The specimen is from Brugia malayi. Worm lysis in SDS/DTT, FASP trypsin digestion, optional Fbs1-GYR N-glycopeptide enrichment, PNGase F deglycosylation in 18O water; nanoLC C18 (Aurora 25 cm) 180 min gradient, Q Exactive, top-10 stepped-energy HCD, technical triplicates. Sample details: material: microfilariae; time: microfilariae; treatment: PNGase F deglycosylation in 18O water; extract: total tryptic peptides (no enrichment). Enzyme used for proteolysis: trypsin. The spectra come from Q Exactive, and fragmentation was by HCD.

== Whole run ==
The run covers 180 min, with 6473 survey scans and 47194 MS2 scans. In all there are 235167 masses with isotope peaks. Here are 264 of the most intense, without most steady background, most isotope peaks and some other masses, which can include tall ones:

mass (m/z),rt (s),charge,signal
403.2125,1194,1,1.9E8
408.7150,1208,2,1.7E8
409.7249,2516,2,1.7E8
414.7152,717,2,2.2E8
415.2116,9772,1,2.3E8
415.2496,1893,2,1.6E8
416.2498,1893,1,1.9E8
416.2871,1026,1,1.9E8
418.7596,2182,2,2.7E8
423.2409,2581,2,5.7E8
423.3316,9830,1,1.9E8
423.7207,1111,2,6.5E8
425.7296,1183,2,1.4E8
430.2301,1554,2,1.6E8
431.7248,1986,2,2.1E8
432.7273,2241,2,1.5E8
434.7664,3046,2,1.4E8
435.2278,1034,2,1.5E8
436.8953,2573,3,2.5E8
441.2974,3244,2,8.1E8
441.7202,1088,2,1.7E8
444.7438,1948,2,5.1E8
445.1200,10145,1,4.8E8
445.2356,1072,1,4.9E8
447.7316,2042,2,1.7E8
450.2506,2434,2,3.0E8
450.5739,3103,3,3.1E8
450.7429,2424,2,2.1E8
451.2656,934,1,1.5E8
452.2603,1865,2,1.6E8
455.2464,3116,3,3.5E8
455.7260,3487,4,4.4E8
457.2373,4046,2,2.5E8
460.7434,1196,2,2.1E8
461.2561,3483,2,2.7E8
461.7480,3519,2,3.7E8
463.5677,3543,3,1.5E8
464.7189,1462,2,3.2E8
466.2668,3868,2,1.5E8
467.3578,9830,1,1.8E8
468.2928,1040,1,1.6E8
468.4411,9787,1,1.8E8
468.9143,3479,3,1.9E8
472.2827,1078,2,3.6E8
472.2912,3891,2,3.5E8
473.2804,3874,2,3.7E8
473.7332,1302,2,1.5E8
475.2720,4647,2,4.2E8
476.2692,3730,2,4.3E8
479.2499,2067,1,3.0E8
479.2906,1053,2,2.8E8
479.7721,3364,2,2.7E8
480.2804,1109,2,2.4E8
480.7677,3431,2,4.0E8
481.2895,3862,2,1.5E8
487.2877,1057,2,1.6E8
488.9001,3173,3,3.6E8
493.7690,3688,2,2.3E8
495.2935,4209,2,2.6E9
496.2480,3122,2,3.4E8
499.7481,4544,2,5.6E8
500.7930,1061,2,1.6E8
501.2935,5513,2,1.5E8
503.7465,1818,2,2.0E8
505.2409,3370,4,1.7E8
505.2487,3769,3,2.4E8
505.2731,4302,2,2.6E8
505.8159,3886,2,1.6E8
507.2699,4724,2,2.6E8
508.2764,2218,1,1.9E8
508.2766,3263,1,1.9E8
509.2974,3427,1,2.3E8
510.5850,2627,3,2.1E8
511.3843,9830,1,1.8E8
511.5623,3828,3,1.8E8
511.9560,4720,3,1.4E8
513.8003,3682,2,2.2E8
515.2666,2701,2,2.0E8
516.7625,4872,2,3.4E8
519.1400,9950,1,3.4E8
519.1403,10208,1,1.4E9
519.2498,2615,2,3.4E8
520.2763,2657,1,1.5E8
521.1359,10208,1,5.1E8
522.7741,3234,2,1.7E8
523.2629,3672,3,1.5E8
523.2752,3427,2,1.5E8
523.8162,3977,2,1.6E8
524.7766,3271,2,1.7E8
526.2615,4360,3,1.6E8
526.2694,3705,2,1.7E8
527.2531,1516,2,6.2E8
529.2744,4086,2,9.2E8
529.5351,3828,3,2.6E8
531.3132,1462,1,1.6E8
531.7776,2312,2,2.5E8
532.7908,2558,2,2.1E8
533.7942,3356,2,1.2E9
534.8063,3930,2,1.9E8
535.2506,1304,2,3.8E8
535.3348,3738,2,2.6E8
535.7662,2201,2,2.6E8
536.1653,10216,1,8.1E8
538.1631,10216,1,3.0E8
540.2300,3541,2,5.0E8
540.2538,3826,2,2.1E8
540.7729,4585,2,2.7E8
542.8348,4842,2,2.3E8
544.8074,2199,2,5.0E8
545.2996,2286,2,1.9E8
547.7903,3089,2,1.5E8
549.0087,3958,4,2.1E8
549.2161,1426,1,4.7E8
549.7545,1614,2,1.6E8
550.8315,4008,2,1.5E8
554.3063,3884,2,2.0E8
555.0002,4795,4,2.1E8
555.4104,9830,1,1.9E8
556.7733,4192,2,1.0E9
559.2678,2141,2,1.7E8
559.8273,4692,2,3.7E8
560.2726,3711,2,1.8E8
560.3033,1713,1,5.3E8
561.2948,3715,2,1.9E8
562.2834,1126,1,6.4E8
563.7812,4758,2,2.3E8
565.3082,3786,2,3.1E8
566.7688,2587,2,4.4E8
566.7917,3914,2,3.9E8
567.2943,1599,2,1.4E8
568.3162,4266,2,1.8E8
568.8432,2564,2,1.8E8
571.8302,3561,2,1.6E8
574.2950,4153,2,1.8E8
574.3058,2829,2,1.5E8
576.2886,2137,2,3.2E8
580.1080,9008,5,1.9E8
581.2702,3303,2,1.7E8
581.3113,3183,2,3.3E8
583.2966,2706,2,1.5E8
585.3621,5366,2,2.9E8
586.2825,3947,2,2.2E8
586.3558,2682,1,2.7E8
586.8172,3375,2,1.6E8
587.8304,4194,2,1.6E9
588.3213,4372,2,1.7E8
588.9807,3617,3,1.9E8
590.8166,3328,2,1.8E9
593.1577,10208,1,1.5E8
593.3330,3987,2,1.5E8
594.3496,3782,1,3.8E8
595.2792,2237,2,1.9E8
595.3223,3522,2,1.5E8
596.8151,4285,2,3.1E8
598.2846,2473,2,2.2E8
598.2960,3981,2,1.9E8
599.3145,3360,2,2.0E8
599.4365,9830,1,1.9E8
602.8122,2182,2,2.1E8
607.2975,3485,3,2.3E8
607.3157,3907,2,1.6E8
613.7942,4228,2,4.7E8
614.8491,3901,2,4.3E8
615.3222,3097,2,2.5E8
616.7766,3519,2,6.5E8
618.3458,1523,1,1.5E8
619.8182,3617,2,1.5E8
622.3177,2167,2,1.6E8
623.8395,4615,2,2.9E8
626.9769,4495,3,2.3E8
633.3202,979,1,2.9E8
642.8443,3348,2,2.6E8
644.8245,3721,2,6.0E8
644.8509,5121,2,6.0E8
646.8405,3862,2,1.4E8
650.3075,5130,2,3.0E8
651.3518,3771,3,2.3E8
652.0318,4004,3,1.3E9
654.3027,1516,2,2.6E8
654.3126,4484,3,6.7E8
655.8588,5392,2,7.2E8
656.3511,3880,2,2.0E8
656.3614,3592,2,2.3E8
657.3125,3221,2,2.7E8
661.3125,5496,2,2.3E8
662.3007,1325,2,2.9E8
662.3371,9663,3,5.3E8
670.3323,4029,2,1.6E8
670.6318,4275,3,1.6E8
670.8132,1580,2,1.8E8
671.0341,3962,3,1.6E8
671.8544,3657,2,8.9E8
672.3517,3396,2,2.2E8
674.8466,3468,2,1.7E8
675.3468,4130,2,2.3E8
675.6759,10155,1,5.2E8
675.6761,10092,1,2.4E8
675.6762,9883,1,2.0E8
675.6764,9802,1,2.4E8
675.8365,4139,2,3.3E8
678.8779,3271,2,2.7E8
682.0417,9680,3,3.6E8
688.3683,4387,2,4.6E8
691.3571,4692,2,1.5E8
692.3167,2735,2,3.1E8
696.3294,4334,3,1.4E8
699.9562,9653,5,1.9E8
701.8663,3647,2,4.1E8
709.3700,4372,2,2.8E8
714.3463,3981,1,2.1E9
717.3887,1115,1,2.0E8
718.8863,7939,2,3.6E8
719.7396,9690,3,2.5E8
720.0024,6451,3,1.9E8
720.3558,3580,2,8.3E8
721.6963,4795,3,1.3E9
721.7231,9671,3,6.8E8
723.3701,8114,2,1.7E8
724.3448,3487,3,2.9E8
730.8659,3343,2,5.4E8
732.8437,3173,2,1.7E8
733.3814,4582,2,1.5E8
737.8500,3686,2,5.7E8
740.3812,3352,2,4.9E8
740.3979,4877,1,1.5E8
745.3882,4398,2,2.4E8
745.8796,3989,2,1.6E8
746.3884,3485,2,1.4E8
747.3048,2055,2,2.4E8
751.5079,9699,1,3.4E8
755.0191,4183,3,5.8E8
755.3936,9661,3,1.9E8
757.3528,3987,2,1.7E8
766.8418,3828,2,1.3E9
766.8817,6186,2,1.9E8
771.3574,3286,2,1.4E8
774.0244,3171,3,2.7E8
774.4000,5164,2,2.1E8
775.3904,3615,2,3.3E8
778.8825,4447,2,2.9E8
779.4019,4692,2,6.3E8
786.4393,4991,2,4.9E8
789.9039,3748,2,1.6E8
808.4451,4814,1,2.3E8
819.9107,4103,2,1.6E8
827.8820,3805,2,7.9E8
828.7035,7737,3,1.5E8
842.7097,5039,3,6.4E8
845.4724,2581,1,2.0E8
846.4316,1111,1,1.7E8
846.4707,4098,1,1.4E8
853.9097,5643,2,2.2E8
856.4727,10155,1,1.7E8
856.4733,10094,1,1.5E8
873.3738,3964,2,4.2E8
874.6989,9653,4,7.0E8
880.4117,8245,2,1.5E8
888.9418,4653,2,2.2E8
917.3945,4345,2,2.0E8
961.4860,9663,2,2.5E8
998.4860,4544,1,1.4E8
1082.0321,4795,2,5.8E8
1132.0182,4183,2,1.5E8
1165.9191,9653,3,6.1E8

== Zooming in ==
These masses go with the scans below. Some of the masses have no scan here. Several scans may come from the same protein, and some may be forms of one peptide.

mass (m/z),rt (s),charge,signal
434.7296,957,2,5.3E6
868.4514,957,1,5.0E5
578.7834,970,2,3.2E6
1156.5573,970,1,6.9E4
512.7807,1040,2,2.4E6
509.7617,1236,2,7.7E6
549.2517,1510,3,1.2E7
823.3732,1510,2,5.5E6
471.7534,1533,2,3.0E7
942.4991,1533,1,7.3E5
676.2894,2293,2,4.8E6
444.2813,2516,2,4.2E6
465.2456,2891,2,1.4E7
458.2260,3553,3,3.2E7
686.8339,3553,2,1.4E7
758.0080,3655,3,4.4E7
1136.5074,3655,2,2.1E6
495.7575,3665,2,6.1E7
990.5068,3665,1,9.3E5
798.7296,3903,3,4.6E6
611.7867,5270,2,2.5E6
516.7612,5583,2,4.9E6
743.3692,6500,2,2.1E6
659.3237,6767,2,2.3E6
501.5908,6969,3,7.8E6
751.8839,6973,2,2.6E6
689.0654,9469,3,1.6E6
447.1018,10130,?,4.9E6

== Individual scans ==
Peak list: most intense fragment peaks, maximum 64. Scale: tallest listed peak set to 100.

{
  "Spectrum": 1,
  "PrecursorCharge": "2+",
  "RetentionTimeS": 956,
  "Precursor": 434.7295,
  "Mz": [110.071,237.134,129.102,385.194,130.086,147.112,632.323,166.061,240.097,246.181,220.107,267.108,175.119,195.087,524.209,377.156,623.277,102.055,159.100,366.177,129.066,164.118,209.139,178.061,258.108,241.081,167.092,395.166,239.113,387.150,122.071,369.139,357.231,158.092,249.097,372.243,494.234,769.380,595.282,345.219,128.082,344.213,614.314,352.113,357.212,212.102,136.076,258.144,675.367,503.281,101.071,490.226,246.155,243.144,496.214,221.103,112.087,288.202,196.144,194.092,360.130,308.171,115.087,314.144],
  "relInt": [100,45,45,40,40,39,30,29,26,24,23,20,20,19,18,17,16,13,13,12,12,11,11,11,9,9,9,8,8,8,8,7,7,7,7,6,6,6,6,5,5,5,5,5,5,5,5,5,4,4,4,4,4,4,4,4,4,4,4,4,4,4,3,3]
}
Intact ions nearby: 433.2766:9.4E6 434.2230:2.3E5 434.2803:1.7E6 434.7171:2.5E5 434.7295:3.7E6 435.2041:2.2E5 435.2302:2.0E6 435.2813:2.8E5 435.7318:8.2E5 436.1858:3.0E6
Candidate sequences:
#1 VHEQEVK (0.99)
From: BMA-IFB-1, isoform c (Bma-ifb-1, A0A1P6BX56)
Assignments:
imm Q: 101.071
imm E: 102.055
imm H: 110.071
y1-H2O: 129.102
y1-NH3: 130.086
y1: 147.112
a2: 209.139
b2: 237.134
int HE-CO: 239.113
int EQ-H2O: 240.097
y2: 246.181
int HE-H2O: 249.097
int EQ: 258.108
int HE: 267.108
y3-H2O: 357.212
b3: 366.177
int EQE-H2O: 369.139
int HEQ-H2O: 377.156
y6 2+: 385.194
int EQE: 387.150
int HEQ: 395.166
b4: 494.234
y4: 503.281
int HEQE: 524.209
a5: 595.282
y5-H2O: 614.314
b5: 623.277
y5: 632.323
y6: 769.380

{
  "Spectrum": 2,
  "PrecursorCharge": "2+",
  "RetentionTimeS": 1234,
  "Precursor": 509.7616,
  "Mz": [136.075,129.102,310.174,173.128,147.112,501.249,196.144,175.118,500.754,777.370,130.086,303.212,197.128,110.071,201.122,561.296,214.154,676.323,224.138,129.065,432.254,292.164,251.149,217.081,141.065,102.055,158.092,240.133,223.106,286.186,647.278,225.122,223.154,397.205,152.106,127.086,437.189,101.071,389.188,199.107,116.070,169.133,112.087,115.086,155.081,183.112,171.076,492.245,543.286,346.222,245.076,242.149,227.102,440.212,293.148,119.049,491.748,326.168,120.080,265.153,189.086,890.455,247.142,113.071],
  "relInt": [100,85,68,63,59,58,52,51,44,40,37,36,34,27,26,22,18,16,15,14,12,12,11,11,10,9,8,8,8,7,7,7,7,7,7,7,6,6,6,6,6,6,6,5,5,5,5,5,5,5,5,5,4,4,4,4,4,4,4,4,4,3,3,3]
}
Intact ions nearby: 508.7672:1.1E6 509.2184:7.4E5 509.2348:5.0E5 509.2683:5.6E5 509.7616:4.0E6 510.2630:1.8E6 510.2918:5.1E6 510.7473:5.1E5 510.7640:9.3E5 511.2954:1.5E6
Candidate sequences:
#1 QLTDEEKR (0.99)
From: BMA-IFB-1, isoform c (Bma-ifb-1, A0A1P6BX56)
Assignments:
a1: 101.071
imm E: 102.055
imm R-NH3: 112.087
y1-NH3: 158.092
y1: 175.118
a2: 214.154
b2-H2O: 224.138
b2-NH3: 225.122
b2: 242.149
y2-NH3: 286.186
y2: 303.212
b3-NH3: 326.168
y6 2+: 389.188
y3: 432.254
b4-H2O: 440.212
p-H2O 2+: 500.754
p-NH3 2+: 501.249
y4-H2O: 543.286
y4: 561.296
y5: 676.323
y6: 777.370
y7: 890.455

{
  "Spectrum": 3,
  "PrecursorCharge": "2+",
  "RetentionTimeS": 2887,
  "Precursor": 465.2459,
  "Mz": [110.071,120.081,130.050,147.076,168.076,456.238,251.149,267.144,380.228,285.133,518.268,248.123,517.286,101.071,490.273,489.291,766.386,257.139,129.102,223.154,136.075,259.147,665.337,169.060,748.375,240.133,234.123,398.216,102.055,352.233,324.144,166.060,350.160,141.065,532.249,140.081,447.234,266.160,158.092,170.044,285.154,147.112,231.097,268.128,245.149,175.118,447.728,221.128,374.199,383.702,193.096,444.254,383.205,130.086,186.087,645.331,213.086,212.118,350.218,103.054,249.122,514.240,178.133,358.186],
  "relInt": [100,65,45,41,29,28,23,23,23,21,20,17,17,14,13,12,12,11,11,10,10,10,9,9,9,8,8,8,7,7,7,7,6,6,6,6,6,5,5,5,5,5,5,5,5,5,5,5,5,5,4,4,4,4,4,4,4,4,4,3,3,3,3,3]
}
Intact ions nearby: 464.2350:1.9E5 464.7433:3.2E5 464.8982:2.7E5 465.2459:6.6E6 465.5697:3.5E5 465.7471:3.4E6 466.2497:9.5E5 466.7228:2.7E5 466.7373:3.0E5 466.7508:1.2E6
Candidate sequences:
#1 QGVLHFTQ (0.98)
From: Bm4233, isoform a (bma-scl-11.3, A0A0J9Y762)
Assignments:
a1: 101.071
imm H: 110.071
imm F: 120.081
y1-NH3: 130.050
y1: 147.076
a2: 158.092
b2-H2O: 168.076
b2-NH3: 169.060
b2: 186.087
int FT-CO: 221.128
int LH-CO: 223.154
y2-NH3: 231.097
y2: 248.123
int FT: 249.122
int LH: 251.149
int HF-CO: 257.139
b5-H2O 2+: 259.147
b3-H2O: 267.144
b3-NH3: 268.128
int HF: 285.133
b3: 285.154
int VLH: 350.218
b4-H2O: 380.228
b7-H2O 2+: 383.205
int LHF: 398.216
p-H2O 2+: 456.238
y4-H2O: 514.240
b5-H2O: 517.286
b5-NH3: 518.268
y4: 532.249
y5: 645.331
b6-NH3: 665.337
b7-NH3: 766.386

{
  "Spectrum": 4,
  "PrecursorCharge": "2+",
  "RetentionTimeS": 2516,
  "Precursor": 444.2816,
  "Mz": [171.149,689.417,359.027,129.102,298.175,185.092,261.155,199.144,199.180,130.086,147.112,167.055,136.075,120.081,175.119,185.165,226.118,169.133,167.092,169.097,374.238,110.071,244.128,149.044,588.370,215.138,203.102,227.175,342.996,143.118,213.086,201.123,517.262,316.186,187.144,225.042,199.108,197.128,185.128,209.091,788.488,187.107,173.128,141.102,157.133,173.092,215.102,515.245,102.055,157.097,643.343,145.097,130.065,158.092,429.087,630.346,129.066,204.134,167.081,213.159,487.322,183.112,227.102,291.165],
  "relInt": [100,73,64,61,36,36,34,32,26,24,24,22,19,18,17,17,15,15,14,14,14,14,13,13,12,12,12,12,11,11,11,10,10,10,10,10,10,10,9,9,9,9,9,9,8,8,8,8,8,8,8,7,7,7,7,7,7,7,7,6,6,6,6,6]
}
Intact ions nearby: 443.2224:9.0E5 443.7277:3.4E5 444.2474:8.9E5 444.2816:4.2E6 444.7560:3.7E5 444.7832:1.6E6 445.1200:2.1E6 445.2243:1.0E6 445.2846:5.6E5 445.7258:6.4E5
Candidate sequences:
#1 VVTTLINK (0.99)
From: BMA-IFB-1, isoform c (Bma-ifb-1, A0A1P6BX56)
Assignments:
y1-H2O: 129.102
y1-NH3: 130.086
y1: 147.112
a2: 171.149
b2: 199.144
y2-NH3: 244.128
y2: 261.155
int TTL-H2O: 298.175
int TTL: 316.186
y3: 374.238
y4: 487.322
y5: 588.370
y6: 689.417
y7: 788.488

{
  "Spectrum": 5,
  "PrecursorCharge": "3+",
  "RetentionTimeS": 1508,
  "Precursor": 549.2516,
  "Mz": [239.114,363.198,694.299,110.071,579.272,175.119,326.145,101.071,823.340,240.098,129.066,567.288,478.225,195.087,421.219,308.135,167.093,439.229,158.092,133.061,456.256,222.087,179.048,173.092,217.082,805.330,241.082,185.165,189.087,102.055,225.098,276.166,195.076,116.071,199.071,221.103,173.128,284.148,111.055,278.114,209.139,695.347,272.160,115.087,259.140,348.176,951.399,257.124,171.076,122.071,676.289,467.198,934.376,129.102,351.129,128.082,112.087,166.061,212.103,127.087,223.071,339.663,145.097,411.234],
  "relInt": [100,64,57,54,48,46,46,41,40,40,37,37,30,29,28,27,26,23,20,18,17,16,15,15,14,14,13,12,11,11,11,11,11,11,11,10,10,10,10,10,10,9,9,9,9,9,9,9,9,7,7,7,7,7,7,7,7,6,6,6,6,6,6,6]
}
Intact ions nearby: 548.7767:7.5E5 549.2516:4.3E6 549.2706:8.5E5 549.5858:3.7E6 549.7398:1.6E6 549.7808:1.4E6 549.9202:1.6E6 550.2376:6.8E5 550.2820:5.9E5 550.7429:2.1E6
Candidate sequences:
#1 THSLQQQEDTDSTR (0.99)
From: BMA-IFB-1, isoform c (Bma-ifb-1, A0A1P6BX56)
Assignments:
imm Q: 101.071
imm E: 102.055
imm H: 110.071
b2-H2O 2+: 111.055
imm R-NH3: 112.087
y1-NH3: 158.092
int ST-H2O: 171.076
y1: 175.119
int ST: 189.087
int DT-H2O: 199.071
int DT: 217.082
b2-H2O: 221.103
int HS: 225.098
b2: 239.114
int QQ: 257.124
y2-NH3: 259.140
y2: 276.166
b5 2+: 284.148
b3-H2O: 308.135
b3: 326.145
b6-NH3 2+: 339.663
b6 2+: 348.176
y3: 363.198
a4: 411.234
b4-H2O: 421.219
b4: 439.229
y8-H2O 2+: 467.198
y4: 478.225
b5: 567.288
y5: 579.272
y6-H2O: 676.289
y6: 694.299
b6: 695.347
y7-H2O: 805.330
y7: 823.340
y8-NH3: 934.376
y8: 951.399

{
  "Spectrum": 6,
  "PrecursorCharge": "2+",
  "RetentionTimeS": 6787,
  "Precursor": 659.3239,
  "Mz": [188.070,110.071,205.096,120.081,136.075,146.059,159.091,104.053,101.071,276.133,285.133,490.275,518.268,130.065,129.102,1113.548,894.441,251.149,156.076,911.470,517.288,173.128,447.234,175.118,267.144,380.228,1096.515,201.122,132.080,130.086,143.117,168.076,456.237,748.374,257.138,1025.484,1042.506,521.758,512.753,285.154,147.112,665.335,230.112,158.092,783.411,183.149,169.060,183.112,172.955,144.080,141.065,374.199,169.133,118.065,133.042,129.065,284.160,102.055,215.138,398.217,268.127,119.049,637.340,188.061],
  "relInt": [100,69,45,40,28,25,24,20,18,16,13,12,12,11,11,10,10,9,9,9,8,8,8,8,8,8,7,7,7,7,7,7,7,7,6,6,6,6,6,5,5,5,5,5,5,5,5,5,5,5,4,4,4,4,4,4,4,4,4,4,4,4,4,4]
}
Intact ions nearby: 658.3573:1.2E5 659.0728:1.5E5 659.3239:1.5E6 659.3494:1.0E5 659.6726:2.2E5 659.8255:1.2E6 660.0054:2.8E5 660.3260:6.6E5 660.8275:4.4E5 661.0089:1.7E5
Candidate sequences:
#1 QGVLHFTQMAW (0.99)
From: Bm4233, isoform a (bma-scl-11.3, A0A0J9Y762)
Assignments:
a1: 101.071
imm M: 104.053
imm H: 110.071
imm F: 120.081
a2: 158.092
imm W: 159.091
b2-H2O: 168.076
b2-NH3: 169.060
y1: 205.096
int TQ: 230.112
int LH: 251.149
int HF-CO: 257.138
b3-H2O: 267.144
b3-NH3: 268.127
y2: 276.133
int HF: 285.133
b3: 285.154
b4-H2O: 380.228
int LHF: 398.217
b8-H2O 2+: 447.234
b8 2+: 456.237
b9-H2O 2+: 512.753
b5-H2O: 517.288
b5-NH3: 518.268
b9 2+: 521.758
b6-NH3: 665.335
b7: 783.411
b8-NH3: 894.441
b8: 911.470
b9-NH3: 1025.484
b9: 1042.506
b10-NH3: 1096.515
b10: 1113.548

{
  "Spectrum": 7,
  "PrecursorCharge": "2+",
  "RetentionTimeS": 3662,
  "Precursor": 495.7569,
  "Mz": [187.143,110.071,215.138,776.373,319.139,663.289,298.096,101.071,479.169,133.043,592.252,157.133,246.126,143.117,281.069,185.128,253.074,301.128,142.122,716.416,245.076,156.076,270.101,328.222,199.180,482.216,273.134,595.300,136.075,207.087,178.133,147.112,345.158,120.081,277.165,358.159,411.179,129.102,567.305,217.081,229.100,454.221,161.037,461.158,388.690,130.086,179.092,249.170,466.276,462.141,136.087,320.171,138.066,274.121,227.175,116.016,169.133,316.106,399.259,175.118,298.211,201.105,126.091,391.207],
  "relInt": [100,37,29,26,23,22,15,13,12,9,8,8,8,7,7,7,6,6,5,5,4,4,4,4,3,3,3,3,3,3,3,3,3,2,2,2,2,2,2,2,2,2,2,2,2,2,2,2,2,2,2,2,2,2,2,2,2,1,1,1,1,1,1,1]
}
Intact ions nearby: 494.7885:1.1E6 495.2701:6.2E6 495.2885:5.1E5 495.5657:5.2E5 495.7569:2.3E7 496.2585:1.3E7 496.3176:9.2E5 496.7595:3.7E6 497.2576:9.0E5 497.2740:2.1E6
Candidate sequences:
#1 TLIAIC[+57.0215]HY (0.98)
From: Bm4233, isoform a (bma-scl-11.3, A0A0J9Y762)
Assignments:
imm H: 110.071
imm C(cam): 133.043
imm Y: 136.075
int IA-CO: 157.133
int IA: 185.128
a2: 187.143
int LI-CO: 199.180
b2: 215.138
int LI: 227.175
int IC[+57.0215]-CO: 246.126
int C[+57.0215]H-CO: 270.101
int IC[+57.0215]: 274.121
int C[+57.0215]H: 298.096
int LIA: 298.211
y2-H2O: 301.128
y2: 319.139
b3: 328.222
int AIC[+57.0215]: 345.158
y6 2+: 388.690
b4: 399.259
int IC[+57.0215]H: 411.179
y3-H2O: 461.158
y3: 479.169
int AIC[+57.0215]H: 482.216
y4: 592.252
y5: 663.289
y6: 776.373

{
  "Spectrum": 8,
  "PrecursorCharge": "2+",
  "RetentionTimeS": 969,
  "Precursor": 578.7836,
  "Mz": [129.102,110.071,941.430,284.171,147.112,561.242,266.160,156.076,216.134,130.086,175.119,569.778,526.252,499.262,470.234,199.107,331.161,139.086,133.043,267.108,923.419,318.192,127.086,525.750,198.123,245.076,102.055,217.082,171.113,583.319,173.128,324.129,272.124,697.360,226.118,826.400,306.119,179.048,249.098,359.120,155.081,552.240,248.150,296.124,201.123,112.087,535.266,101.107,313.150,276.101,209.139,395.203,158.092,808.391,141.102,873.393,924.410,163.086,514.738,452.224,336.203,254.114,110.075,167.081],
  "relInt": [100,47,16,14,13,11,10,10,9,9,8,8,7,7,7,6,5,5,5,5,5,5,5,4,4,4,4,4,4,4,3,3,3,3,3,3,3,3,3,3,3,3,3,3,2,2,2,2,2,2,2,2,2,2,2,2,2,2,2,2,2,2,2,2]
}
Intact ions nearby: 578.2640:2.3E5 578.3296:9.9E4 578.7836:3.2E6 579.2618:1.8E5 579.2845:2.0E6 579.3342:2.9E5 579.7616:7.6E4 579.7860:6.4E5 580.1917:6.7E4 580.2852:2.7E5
Candidate sequences:
#1 SKDENLGEHK (0.99)
From: BMA-IFB-1, isoform c (Bma-ifb-1, A0A1P6BX56)
Assignments:
imm K: 101.107
imm E: 102.055
imm H: 110.071
y1-H2O: 129.102
y1-NH3: 130.086
y1: 147.112
int LG: 171.113
b2-H2O: 198.123
b2-NH3: 199.107
b2: 216.134
int DE-CO: 217.082
int DE: 245.076
int EH-H2O: 249.098
y2-H2O: 266.160
int EH: 267.108
y2: 284.171
int GEH-H2O: 306.119
b3-H2O: 313.150
int GEH: 324.129
b3: 331.161
int DEN: 359.120
y3-H2O: 395.203
y4-H2O: 452.224
y4: 470.234
y9 2+: 535.266
p-H2O 2+: 569.778
y5: 583.319
y6: 697.360
y7-H2O: 808.391
y7: 826.400
b8: 873.393
y8-H2O: 923.419
y8-NH3: 924.410
y8: 941.430

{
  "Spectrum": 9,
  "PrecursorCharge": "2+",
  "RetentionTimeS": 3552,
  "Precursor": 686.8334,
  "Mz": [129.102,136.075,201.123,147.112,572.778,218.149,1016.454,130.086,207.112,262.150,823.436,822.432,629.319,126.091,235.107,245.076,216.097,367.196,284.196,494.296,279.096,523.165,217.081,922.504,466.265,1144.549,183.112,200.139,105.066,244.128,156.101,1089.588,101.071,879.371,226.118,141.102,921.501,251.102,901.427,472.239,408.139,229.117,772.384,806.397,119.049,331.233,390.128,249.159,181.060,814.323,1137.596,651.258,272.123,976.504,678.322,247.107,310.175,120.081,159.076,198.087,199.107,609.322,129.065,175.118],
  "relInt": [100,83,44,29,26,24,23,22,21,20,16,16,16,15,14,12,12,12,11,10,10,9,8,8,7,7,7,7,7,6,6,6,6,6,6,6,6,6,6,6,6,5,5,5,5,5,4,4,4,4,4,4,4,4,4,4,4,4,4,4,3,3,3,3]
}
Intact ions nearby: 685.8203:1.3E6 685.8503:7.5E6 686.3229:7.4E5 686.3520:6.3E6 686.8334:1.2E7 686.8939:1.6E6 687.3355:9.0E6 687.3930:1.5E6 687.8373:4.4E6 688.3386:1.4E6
Candidate sequences:
#1 DIKDEYDYIAK (0.99)
From: BMA-IFB-1, isoform c (Bma-ifb-1, A0A1P6BX56)
Assignments:
y1-H2O: 129.102
y1-NH3: 130.086
imm Y: 136.075
y1: 147.112
y2-H2O: 200.139
a2: 201.123
int DE-CO: 217.081
y2: 218.149
b2: 229.117
int KD: 244.128
int DE: 245.076
int YD-CO: 251.102
int YD: 279.096
y3: 331.233
int DEY-H2O: 390.128
int DEY: 408.139
b4: 472.239
y4: 494.296
int DEYD: 523.165
y9 2+: 572.778
y5: 609.322
y10 2+: 629.319
p-NH3 2+: 678.322
y6: 772.384
b7: 879.371
y7: 901.427
y8: 1016.454
y9: 1144.549
Likely also present: YASQVGALDVGYK (2+, m/z 685.85): b2 235.107, y2 310.175, y3 367.196, y4 466.265, y8 822.432, y9 921.501

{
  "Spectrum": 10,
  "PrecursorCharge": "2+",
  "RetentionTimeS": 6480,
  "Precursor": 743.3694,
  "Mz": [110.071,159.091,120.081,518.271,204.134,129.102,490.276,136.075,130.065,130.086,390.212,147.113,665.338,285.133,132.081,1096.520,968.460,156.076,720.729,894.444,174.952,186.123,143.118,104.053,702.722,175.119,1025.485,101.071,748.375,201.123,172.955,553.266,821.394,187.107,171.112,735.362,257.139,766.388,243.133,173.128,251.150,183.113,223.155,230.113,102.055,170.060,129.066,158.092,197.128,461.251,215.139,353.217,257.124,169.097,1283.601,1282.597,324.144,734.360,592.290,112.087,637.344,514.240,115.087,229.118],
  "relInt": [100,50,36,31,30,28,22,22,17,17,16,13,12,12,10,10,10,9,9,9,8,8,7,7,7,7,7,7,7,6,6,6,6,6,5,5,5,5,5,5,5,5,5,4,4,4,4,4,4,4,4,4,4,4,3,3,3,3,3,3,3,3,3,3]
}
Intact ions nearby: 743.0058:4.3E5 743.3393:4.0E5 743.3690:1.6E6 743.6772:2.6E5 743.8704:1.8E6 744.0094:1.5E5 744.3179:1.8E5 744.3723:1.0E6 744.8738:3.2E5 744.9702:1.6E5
Candidate sequences:
#1 [-17.0265]-QGVLHFTQMAWGK (0.99)
From: Bm4233, isoform a (bma-scl-11.3, A0A0J9Y762)
Assignments:
imm Q: 101.071
imm M: 104.053
imm H: 110.071
imm F: 120.081
y1-H2O: 129.102
y1-NH3: 130.086
y1: 147.113
imm W: 159.091
y2-H2O: 186.123
y2-NH3: 187.107
y2: 204.134
int LH-CO: 223.155
int TQ: 230.113
int LH: 251.150
int HF-CO: 257.139
int HF: 285.133
y3: 390.212
y4: 461.251
a5: 490.276
int HFTQ: 514.240
b5: 518.271
y9 2+: 553.266
y5: 592.290
a6: 637.344
b6: 665.338
p-H2O 2+: 734.360
b7-H2O: 748.375
b7: 766.388
y7: 821.394
b8: 894.444
y8: 968.460
b9: 1025.485
b10: 1096.520
b11: 1282.597
b11 M+1: 1283.601

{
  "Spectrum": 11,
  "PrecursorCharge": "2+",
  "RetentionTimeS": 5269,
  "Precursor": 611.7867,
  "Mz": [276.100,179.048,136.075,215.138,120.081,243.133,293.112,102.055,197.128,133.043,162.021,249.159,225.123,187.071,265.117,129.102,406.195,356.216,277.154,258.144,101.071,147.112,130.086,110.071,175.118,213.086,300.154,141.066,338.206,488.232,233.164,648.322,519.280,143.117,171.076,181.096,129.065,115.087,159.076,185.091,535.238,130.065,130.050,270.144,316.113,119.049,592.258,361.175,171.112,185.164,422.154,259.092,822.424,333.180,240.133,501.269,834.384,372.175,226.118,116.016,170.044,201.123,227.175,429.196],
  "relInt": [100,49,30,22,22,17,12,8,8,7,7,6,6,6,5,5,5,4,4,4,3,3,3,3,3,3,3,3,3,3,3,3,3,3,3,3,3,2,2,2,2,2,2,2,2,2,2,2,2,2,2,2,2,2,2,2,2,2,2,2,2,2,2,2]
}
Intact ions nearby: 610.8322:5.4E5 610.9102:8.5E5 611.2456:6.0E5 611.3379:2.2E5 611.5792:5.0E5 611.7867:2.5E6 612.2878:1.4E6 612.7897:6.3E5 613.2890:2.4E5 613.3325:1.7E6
Candidate sequences:
#1 ELIYELGEPC[+57.0215] (0.99)
From: Bm4233, isoform a (bma-scl-11.3, A0A0J9Y762)
Assignments:
a1: 102.055
imm C(cam): 133.043
imm Y: 136.075
int LG-CO: 143.117
int GE-CO: 159.076
int LG: 171.112
y1: 179.048
int GE: 187.071
a2: 215.138
b2-H2O: 225.123
int LI: 227.175
b2: 243.133
int IY-CO: 249.159
int YE-CO: 265.117
y2: 276.100
int IY: 277.154
int YE: 293.112
int ELG: 300.154
b3-H2O: 338.206
b3: 356.216
int IYE: 406.195
int ELGE: 429.196
b4-H2O: 501.269
b4: 519.280
b5: 648.322

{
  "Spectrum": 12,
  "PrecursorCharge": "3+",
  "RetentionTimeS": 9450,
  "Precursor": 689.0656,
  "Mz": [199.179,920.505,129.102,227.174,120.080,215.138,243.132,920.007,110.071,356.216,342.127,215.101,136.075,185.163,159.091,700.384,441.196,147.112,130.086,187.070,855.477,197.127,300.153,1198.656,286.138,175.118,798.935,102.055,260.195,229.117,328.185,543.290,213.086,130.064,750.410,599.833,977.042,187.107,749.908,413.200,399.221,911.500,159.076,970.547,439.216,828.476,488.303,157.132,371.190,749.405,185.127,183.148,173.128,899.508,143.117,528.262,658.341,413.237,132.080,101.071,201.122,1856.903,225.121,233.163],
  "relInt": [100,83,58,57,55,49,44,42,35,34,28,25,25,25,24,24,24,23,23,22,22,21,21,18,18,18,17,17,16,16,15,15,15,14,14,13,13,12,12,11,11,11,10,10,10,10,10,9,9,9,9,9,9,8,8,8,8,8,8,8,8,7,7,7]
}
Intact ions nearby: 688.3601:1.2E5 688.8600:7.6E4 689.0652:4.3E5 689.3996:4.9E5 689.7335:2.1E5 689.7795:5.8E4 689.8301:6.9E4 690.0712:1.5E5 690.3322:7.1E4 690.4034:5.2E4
Candidate sequences:
#1 ILELVDAILDAAKPDEVLK (0.99)
From: Tripeptidyl-peptidase 2 (bma-tpp-2, A0A0I9R2Z2)
Assignments:
imm E: 102.055
y1-H2O: 129.102
y1-NH3: 130.086
y1: 147.112
a2: 199.179
b2: 227.174
y2: 260.195
int VDA: 286.138
int DAI: 300.153
int LVD: 328.185
int PDE: 342.127
b3: 356.216
int LDAA: 371.190
int LVDA: 399.221
int DAIL: 413.237
int PDEV: 441.196
y4: 488.303
y10 2+: 543.290
y11 2+: 599.833
y6: 700.384
y14 2+: 749.405
y14 2+ M+1: 749.908
y14 2+ M+2: 750.410
y15 2+: 798.935
y7: 828.476
y16 2+: 855.477
y8: 899.508
y17 2+: 920.007
y17 2+ M+1: 920.505
y9: 970.547
y11: 1198.656

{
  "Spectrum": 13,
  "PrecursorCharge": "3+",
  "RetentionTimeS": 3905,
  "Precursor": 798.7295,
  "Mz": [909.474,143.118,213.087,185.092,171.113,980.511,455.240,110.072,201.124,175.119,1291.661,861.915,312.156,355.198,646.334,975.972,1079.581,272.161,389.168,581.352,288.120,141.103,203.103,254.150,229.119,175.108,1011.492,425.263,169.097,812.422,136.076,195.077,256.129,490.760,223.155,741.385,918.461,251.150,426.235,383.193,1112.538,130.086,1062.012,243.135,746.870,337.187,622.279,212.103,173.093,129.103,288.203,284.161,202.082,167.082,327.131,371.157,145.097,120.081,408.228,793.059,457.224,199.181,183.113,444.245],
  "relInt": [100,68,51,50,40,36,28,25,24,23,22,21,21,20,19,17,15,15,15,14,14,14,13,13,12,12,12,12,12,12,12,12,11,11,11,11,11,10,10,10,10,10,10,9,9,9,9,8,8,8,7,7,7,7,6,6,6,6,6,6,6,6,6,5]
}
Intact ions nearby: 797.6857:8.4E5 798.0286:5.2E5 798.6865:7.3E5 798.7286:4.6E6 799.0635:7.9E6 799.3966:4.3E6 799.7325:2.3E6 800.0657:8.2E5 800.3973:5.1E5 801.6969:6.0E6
Candidate sequences:
#1 AVTTADLETSNPDVAPAC[+57.0215]GVHIR (0.99)
From: DNA-directed RNA polymerase II subunit RPB3 (Bm2624, A0A1P6BJD5)
Assignments:
imm H: 110.072
int AP-CO: 141.103
a2: 143.118
int TA-CO: 145.097
int AP: 169.097
b2: 171.113
int TA: 173.093
int TT-CO: 175.108
y1: 175.119
int VT-H2O: 183.113
int PD-CO: 185.092
int VT: 201.124
int SN: 202.082
int TT: 203.103
int NP: 212.103
int PD: 213.087
int HI-CO: 223.155
int DL: 229.119
int LE: 243.135
int HI: 251.150
b3-H2O: 254.150
b3: 272.161
int TAD: 288.120
y2: 288.203
int PDV: 312.156
int NPD: 327.131
b4-H2O: 355.198
int PDVA: 383.193
int TTAD: 389.168
y3: 425.263
b5-H2O: 426.235
b5: 444.245
y8 2+: 455.240
y9 2+: 490.760
y5: 581.352
int PAC[+57.0215]GVH: 622.279
y12 2+: 646.334
y6: 741.385
y14 2+: 746.870
p-NH3 3+: 793.059
y7: 812.422
y16 2+: 861.915
y8: 909.474
y17 2+: 918.461
y18 2+: 975.972
y9: 980.511
y19 2+: 1011.492
y20 2+: 1062.012
y10: 1079.581
y21 2+: 1112.538
y12: 1291.661

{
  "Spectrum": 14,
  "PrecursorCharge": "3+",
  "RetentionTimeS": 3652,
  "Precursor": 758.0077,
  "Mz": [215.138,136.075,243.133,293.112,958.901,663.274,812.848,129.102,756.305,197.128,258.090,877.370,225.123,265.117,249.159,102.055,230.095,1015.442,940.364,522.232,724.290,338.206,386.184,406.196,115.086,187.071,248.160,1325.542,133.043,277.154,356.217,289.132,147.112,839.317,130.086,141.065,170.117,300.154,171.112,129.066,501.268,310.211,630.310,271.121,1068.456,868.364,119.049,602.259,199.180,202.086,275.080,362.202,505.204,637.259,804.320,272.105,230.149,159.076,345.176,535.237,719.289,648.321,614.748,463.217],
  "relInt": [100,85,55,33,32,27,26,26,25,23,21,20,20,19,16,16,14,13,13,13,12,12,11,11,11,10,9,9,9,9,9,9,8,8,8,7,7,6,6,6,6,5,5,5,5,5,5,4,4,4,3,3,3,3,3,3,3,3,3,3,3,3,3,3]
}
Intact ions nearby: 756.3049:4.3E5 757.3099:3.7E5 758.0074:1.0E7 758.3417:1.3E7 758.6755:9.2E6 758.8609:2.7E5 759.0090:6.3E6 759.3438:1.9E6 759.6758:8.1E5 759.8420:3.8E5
Against scan 11, this peptide measures about 1049.44 Da heavier. The peaks in common include scan 11's b2, b3 and b5. Moved by the same mass: scan 11's y2 to 1325.542 (y11 here).
Candidate sequences:
#1 ELIYELGEPC[+57.0215]KTDSDC[+57.0215]NTK (0.99)
From: Bm4233, isoform a (bma-scl-11.3, A0A0J9Y762)
Assignments:
a1: 102.055
y1-H2O: 129.102
y1-NH3: 130.086
imm C(cam): 133.043
imm Y: 136.075
y1: 147.112
int GE-CO: 159.076
int LG: 171.112
int GE: 187.071
a2: 215.138
b2-H2O: 225.123
int PC[+57.0215]-CO: 230.095
y2-H2O: 230.149
b2: 243.133
y2: 248.160
int IY-CO: 249.159
int PC[+57.0215]: 258.090
int YE-CO: 265.117
int C[+57.0215]N: 275.080
int IY: 277.154
int C[+57.0215]K: 289.132
int YE: 293.112
int ELG: 300.154
b3-H2O: 338.206
y3-NH3: 345.176
b3: 356.217
y3: 362.202
int PC[+57.0215]K: 386.184
int IYE: 406.196
int YELG: 463.217
b4-H2O: 501.268
y4-NH3: 505.204
y4: 522.232
int PC[+57.0215]KTD: 602.259
y10 2+: 614.748
b5-H2O: 630.310
y5: 637.259
b5: 648.321
y11 2+: 663.274
y12-NH3 2+: 719.289
y6: 724.290
y13 2+: 756.305
y14 2+: 812.848
y7: 839.317
y15-H2O 2+: 868.364
y15 2+: 877.370
y8: 940.364
y16 2+: 958.901
y17 2+: 1015.442
y9: 1068.456
y11: 1325.542

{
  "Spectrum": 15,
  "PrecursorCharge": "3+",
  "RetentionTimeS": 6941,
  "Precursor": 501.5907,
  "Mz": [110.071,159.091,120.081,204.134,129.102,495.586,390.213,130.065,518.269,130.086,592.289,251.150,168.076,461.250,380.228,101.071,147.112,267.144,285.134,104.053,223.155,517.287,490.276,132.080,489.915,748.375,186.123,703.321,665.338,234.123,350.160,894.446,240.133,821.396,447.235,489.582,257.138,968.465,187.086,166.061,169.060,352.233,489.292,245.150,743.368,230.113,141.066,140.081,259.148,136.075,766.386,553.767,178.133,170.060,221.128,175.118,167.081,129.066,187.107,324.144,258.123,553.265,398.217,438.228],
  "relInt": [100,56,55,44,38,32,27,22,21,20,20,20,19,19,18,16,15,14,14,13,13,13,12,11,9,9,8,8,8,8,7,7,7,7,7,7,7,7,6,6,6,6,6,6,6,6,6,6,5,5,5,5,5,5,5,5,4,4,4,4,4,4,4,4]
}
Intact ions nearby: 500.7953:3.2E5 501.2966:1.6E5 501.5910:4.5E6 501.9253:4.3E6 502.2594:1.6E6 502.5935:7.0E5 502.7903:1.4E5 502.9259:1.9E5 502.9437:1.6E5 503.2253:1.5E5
Compared with scan 10, the neutral mass is about 17.03 Da heavier. Shared peaks include scan 10's y1, y2, y3, y4, y5, y7, y8 and y9 2+.
Candidate sequences:
#1 QGVLHFTQMAWGK (0.99)
From: Bm4233, isoform a (bma-scl-11.3, A0A0J9Y762)
Assignments:
a1: 101.071
imm M: 104.053
imm H: 110.071
imm F: 120.081
y1-H2O: 129.102
y1-NH3: 130.086
y1: 147.112
imm W: 159.091
b2-H2O: 168.076
b2-NH3: 169.060
y2-H2O: 186.123
y2-NH3: 187.107
y2: 204.134
int LH-CO: 223.155
int TQ: 230.113
int LH: 251.150
int HF-CO: 257.138
int AW: 258.123
b5-H2O 2+: 259.148
b3-H2O: 267.144
int HF: 285.134
b4-H2O: 380.228
y3: 390.213
int LHF: 398.217
b8-H2O 2+: 447.235
y4: 461.250
p-H2O 3+: 495.586
b5-H2O: 517.287
b5-NH3: 518.269
y9 2+: 553.265
y9 2+ M+1: 553.767
y5: 592.289
b6-NH3: 665.338
y6-NH3: 703.321
b7-NH3: 766.386
y7: 821.396
b8-NH3: 894.446
y8: 968.465

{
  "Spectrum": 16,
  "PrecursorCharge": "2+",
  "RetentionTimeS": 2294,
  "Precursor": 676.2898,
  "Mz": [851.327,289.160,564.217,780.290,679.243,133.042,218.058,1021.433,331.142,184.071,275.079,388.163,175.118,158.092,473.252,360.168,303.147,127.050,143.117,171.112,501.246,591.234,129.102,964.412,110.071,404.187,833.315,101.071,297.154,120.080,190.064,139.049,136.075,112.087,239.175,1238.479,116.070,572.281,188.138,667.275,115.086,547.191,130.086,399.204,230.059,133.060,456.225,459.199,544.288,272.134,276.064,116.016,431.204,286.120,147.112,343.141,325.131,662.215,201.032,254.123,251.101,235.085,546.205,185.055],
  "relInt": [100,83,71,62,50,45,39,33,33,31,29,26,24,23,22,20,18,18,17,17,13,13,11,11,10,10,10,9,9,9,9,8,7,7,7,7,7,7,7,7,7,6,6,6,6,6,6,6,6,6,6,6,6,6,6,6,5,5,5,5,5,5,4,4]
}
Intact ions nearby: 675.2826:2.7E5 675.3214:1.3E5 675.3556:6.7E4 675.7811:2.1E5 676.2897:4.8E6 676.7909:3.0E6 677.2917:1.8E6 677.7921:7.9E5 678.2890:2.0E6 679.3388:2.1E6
Candidate sequences:
#1 IGC[+57.0215]GIATN[+0.9840]C[+57.0215]DGGR (0.99)
From: Bm4233, isoform a (bma-scl-11.3, A0A0J9Y762)
Assignments:
imm R-NH3: 112.087
imm C(cam): 133.042
a2: 143.117
y1-NH3: 158.092
b2: 171.112
y1: 175.118
int GC[+57.0215]-CO: 190.064
int GC[+57.0215]: 218.058
y3-NH3: 272.134
int GC[+57.0215]G: 275.079
int N[+0.9840]C[+57.0215]: 276.064
y3: 289.160
a3: 303.147
b3: 331.142
a4: 360.168
b4: 388.163
y4: 404.187
a5: 473.252
b5: 501.246
a6: 544.288
y5-H2O: 546.205
y5-NH3: 547.191
y5: 564.217
b6: 572.281
y11 2+: 591.234
y6-NH3: 662.215
p-H2O 2+: 667.275
y6: 679.243
y7: 780.290
y8-H2O: 833.315
y8: 851.327
y9: 964.412
y10: 1021.433
y12: 1238.479

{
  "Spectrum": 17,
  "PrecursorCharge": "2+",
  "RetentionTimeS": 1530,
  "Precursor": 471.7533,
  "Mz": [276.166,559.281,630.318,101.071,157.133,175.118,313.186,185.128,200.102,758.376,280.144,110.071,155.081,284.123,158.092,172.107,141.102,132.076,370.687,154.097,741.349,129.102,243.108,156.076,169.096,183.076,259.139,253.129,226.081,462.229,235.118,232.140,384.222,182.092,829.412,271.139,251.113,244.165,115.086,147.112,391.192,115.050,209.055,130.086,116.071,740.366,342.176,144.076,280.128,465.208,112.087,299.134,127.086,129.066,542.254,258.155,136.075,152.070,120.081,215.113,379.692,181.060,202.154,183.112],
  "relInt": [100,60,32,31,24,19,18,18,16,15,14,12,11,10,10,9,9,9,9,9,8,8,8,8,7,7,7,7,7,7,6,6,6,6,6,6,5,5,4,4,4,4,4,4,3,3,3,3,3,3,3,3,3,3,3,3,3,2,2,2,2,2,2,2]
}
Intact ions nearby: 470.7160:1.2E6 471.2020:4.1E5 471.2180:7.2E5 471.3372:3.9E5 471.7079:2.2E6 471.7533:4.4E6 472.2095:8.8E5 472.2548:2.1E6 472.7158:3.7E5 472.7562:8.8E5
Candidate sequences:
#1 LAQAPADTR (0.99)
From: BMA-IFB-1, isoform c (Bma-ifb-1, A0A1P6BX56)
Assignments:
imm Q: 101.071
imm R-NH3: 112.087
int AP-CO: 141.102
a2: 157.133
y1-NH3: 158.092
int AP: 169.096
int AQ-CO: 172.107
y1: 175.118
b2: 185.128
int AQ: 200.102
y2-H2O: 258.155
y2-NH3: 259.139
y5-H2O 2+: 271.139
y2: 276.166
y5 2+: 280.144
int PAD: 284.123
b3: 313.186
y7-H2O 2+: 370.687
y7 2+: 379.692
b4: 384.222
y3: 391.192
y4: 462.229
y5-NH3: 542.254
y5: 559.281
y6: 630.318
y7-H2O: 740.366
y7-NH3: 741.349
y7: 758.376
y8: 829.412

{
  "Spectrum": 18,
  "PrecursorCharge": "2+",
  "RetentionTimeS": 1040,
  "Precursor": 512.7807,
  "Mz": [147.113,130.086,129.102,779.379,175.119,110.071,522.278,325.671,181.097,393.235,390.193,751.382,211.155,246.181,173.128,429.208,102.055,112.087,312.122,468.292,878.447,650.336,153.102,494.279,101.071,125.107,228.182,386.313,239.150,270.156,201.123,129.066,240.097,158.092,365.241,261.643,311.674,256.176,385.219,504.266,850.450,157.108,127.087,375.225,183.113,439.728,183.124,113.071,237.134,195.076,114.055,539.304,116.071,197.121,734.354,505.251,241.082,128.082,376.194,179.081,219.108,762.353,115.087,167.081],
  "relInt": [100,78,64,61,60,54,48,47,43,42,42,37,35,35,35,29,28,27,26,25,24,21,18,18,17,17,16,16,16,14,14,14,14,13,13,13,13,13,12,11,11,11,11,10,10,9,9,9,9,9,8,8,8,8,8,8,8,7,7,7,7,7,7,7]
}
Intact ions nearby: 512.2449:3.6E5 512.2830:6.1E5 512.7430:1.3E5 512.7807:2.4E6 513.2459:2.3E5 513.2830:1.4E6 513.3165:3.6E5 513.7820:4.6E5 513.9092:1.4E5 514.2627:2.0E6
Relative to scan 1, the neutral mass is about 156.10 Da heavier. The peaks in common include scan 1's y1 and y2. Shifted by that mass: scan 1's b2 to 393.235 (b3 here), b3 to 522.278 (b4 here), b4 to 650.336 (b5 here), b5 to 779.379 (b6 here).
Candidate sequences:
#1 RVHEQEVK (0.99)
From: BMA-IFB-1, isoform c (Bma-ifb-1, A0A1P6BX56)
Assignments:
imm Q: 101.071
imm E: 102.055
imm H: 110.071
imm R-NH3: 112.087
y1-H2O: 129.102
y1-NH3: 130.086
y1: 147.113
a2: 228.182
int VH: 237.134
b2-NH3: 239.150
y2: 246.181
b2: 256.176
b4 2+: 261.643
b5 2+: 325.671
a3: 365.241
y3: 375.225
y6-H2O 2+: 376.194
b6 2+: 390.193
b3: 393.235
b7 2+: 439.728
a4: 494.279
p-NH3 2+: 504.266
b4-NH3: 505.251
b4: 522.278
b5: 650.336
a6: 751.382
b6-NH3: 762.353
b6: 779.379
a7: 850.450
b7: 878.447

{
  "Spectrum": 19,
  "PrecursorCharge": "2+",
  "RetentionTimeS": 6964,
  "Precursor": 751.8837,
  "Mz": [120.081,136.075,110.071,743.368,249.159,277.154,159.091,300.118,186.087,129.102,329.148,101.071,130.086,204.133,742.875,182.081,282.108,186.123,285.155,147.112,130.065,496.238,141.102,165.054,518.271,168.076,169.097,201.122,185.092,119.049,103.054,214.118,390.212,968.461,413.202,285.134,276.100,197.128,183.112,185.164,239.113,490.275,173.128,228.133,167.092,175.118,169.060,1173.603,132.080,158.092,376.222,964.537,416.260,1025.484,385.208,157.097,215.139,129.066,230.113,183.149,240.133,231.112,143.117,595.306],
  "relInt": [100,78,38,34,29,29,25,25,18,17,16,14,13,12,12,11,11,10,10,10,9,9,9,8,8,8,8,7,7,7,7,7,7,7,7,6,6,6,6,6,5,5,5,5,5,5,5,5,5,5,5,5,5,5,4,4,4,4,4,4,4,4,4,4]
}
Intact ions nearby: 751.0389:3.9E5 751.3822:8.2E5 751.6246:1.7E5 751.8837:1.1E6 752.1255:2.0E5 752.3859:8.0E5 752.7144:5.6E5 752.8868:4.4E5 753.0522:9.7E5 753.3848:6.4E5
The same neutral mass as scan 15, at another charge and at about the same time. The peaks in common include that scan's y1, y2, y3 and y8.
Candidate sequences:
#1 QGVLHFTQMAWGK (0.99)
From: Bm4233, isoform a (bma-scl-11.3, A0A0J9Y762)
Assignments:
a1: 101.071
imm H: 110.071
imm F: 120.081
y1-H2O: 129.102
y1-NH3: 130.086
y1: 147.112
int GV: 157.097
a2: 158.092
imm W: 159.091
b2-H2O: 168.076
b2-NH3: 169.060
b2: 186.087
y2-H2O: 186.123
y2: 204.133
int TQ: 230.113
int HF: 285.134
b3: 285.155
y3: 390.212
b5-NH3: 518.271
p-H2O 2+: 742.875
p-NH3 2+: 743.368
y8: 968.461
b9-NH3: 1025.484

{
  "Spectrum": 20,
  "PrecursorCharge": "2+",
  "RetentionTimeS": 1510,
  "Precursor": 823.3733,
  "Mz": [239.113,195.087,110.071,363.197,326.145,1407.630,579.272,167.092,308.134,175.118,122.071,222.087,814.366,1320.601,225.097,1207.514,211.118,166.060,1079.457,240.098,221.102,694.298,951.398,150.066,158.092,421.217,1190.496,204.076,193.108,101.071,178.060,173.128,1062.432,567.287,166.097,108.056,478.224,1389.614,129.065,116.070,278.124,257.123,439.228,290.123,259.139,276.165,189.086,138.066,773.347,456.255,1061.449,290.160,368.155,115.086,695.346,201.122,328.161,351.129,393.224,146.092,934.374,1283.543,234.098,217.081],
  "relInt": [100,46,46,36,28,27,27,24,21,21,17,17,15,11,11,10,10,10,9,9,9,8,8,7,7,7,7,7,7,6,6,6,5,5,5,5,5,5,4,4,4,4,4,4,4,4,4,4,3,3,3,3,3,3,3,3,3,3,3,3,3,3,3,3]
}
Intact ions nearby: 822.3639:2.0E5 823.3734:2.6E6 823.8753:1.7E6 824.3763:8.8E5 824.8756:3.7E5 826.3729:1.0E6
The same neutral mass as scan 5, in a different charge state and at about the same time. Recurring here: scan 5's b6, y1, y2, y3, y4, y5, y6 and y8.
Candidate sequences:
#1 THSLQQQEDTDSTR (0.99)
From: BMA-IFB-1, isoform c (Bma-ifb-1, A0A1P6BX56)
Assignments:
imm Q: 101.071
imm H: 110.071
y1-NH3: 158.092
int SL-CO: 173.128
y1: 175.118
int ST: 189.086
int SL: 201.122
a2: 211.118
int DT: 217.081
b2-H2O: 221.102
int HS: 225.097
b2: 239.113
int QQ: 257.123
y2-NH3: 259.139
y2: 276.165
b3-H2O: 308.134
b3: 326.145
y3: 363.197
b4-H2O: 421.217
b4: 439.228
y4: 478.224
b5: 567.287
y5: 579.272
y6: 694.298
b6: 695.346
p-H2O 2+: 814.366
y8-NH3: 934.374
y8: 951.398
y9-H2O: 1061.449
y9-NH3: 1062.432
y9: 1079.457
y10-NH3: 1190.496
y10: 1207.514
b11: 1283.543
y11: 1320.601
y12-H2O: 1389.614
y12: 1407.630

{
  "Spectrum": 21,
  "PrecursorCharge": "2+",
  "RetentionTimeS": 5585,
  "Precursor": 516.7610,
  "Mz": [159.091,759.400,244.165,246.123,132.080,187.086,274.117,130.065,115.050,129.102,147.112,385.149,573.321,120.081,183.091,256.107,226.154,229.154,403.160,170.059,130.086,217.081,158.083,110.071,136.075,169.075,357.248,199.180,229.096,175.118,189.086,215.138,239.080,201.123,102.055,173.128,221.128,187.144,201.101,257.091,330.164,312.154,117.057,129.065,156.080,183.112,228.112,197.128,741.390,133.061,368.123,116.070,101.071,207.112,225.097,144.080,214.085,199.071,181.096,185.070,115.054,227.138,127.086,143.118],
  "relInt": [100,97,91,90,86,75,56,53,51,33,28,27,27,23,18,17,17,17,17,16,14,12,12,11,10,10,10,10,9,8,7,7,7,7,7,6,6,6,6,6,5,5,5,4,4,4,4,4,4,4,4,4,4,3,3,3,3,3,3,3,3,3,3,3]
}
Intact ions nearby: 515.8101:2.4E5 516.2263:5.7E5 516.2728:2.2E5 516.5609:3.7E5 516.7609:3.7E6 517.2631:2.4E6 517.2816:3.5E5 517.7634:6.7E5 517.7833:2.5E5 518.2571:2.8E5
Candidate sequences:
#1 SWWSELPK (0.98)
From: Bm4233, isoform a (bma-scl-11.3, A0A0J9Y762)
Assignments:
imm E: 102.055
y1-H2O: 129.102
y1-NH3: 130.086
y1: 147.112
imm W: 159.091
int SE-CO: 189.086
int SE-H2O: 199.071
int SE: 217.081
y2-H2O: 226.154
y2-NH3: 227.138
y2: 244.165
a2: 246.123
b2-H2O: 256.107
b2: 274.117
int SEL-H2O: 312.154
int SEL: 330.164
y3: 357.248
int WSE-H2O: 385.149
int WSE: 403.160
y5: 573.321
y6-H2O: 741.390
y6: 759.400

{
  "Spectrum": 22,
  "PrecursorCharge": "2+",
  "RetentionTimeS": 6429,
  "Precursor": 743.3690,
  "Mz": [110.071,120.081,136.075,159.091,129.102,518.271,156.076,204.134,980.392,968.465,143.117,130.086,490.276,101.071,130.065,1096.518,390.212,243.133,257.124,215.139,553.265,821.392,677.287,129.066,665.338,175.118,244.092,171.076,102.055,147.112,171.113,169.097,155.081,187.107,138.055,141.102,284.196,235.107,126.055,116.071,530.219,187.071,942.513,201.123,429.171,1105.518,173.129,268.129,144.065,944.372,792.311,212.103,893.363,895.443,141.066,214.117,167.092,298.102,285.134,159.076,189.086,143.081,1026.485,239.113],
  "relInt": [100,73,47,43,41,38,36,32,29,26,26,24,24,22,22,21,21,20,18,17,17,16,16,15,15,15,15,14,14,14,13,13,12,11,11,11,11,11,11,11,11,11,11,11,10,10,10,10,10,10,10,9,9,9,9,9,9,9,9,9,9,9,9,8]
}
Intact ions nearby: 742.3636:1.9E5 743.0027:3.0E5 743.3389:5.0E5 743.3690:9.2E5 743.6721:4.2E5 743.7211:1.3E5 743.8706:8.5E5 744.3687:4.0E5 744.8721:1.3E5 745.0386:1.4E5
Same precursor as scan 10. The peaks in common include scan 10's b6, b10, y1, y2, y3, y7, y8 and y9 2+.
Candidate sequences:
#1 [-17.0265]-QGVLHFTQMAWGK (0.99)
From: Bm4233, isoform a (bma-scl-11.3, A0A0J9Y762)
Assignments:
imm Q: 101.071
imm H: 110.071
imm F: 120.081
y1-H2O: 129.102
y1-NH3: 130.086
a2: 141.066
y1: 147.112
imm W: 159.091
y2-NH3: 187.107
y2: 204.134
b3: 268.129
int HF: 285.134
y3: 390.212
a5: 490.276
b5: 518.271
y9 2+: 553.265
b6: 665.338
y7: 821.392
y8: 968.465
b10: 1096.518
y9: 1105.518

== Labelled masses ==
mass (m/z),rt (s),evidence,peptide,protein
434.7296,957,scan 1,VHEQEVK,Bma-ifb-1
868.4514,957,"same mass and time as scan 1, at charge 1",VHEQEVK,Bma-ifb-1
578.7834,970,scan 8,SKDENLGEHK,Bma-ifb-1
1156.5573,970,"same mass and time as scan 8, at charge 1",SKDENLGEHK,Bma-ifb-1
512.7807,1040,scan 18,RVHEQEVK,Bma-ifb-1
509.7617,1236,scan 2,QLTDEEKR,Bma-ifb-1
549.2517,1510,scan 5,THSLQQQEDTDSTR,Bma-ifb-1
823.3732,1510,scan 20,THSLQQQEDTDSTR,Bma-ifb-1
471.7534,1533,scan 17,LAQAPADTR,Bma-ifb-1
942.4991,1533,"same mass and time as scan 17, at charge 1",LAQAPADTR,Bma-ifb-1
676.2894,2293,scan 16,IGC[+57.0215]GIATN[+0.9840]C[+57.0215]DGGR,bma-scl-11.3
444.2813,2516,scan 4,VVTTLINK,Bma-ifb-1
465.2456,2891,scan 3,QGVLHFTQ,bma-scl-11.3
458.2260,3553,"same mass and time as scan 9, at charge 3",DIKDEYDYIAK,Bma-ifb-1
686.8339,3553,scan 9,DIKDEYDYIAK,Bma-ifb-1
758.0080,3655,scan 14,ELIYELGEPC[+57.0215]KTDSDC[+57.0215]NTK,bma-scl-11.3
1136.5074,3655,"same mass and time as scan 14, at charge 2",ELIYELGEPC[+57.0215]KTDSDC[+57.0215]NTK,bma-scl-11.3
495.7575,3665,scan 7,TLIAIC[+57.0215]HY,bma-scl-11.3
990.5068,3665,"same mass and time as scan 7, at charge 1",TLIAIC[+57.0215]HY,bma-scl-11.3
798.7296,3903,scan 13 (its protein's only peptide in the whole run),AVTTADLETSNPDVAPAC[+57.0215]GVHIR,DNA-directed RNA polymerase II subunit RPB3 (A0A1P6BJD5) (rests on one peptide)
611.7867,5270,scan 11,ELIYELGEPC[+57.0215],bma-scl-11.3
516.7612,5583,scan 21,SWWSELPK,bma-scl-11.3
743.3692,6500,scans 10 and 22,[-17.0265]-QGVLHFTQMAWGK,bma-scl-11.3
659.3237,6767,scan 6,QGVLHFTQMAW,bma-scl-11.3
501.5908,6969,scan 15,QGVLHFTQMAWGK,bma-scl-11.3
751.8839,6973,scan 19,QGVLHFTQMAWGK,bma-scl-11.3
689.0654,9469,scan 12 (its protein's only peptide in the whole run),ILELVDAILDAAKPDEVLK,bma-tpp-2 (rests on one peptide)
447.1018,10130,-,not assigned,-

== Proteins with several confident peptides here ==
- Scans 1, 2, 4, 5, 8, 9, 17, 18 and 20: 8 peptides of BMA-IFB-1, isoform c (Bma-ifb-1, A0A1P6BX56). These scans cover residues 179-186, 231-238, 244-252, 265-275, 417-430, 470-479 and 537-544 of its 561 residues.
- Scans 3, 6, 7, 10, 11, 14, 15, 16, 19, 21 and 22: 8 peptides of Bm4233, isoform a (bma-scl-11.3, A0A0J9Y762). These scans cover residues 123-130, 147-159, 163-183 and 192-210 of its 221 residues.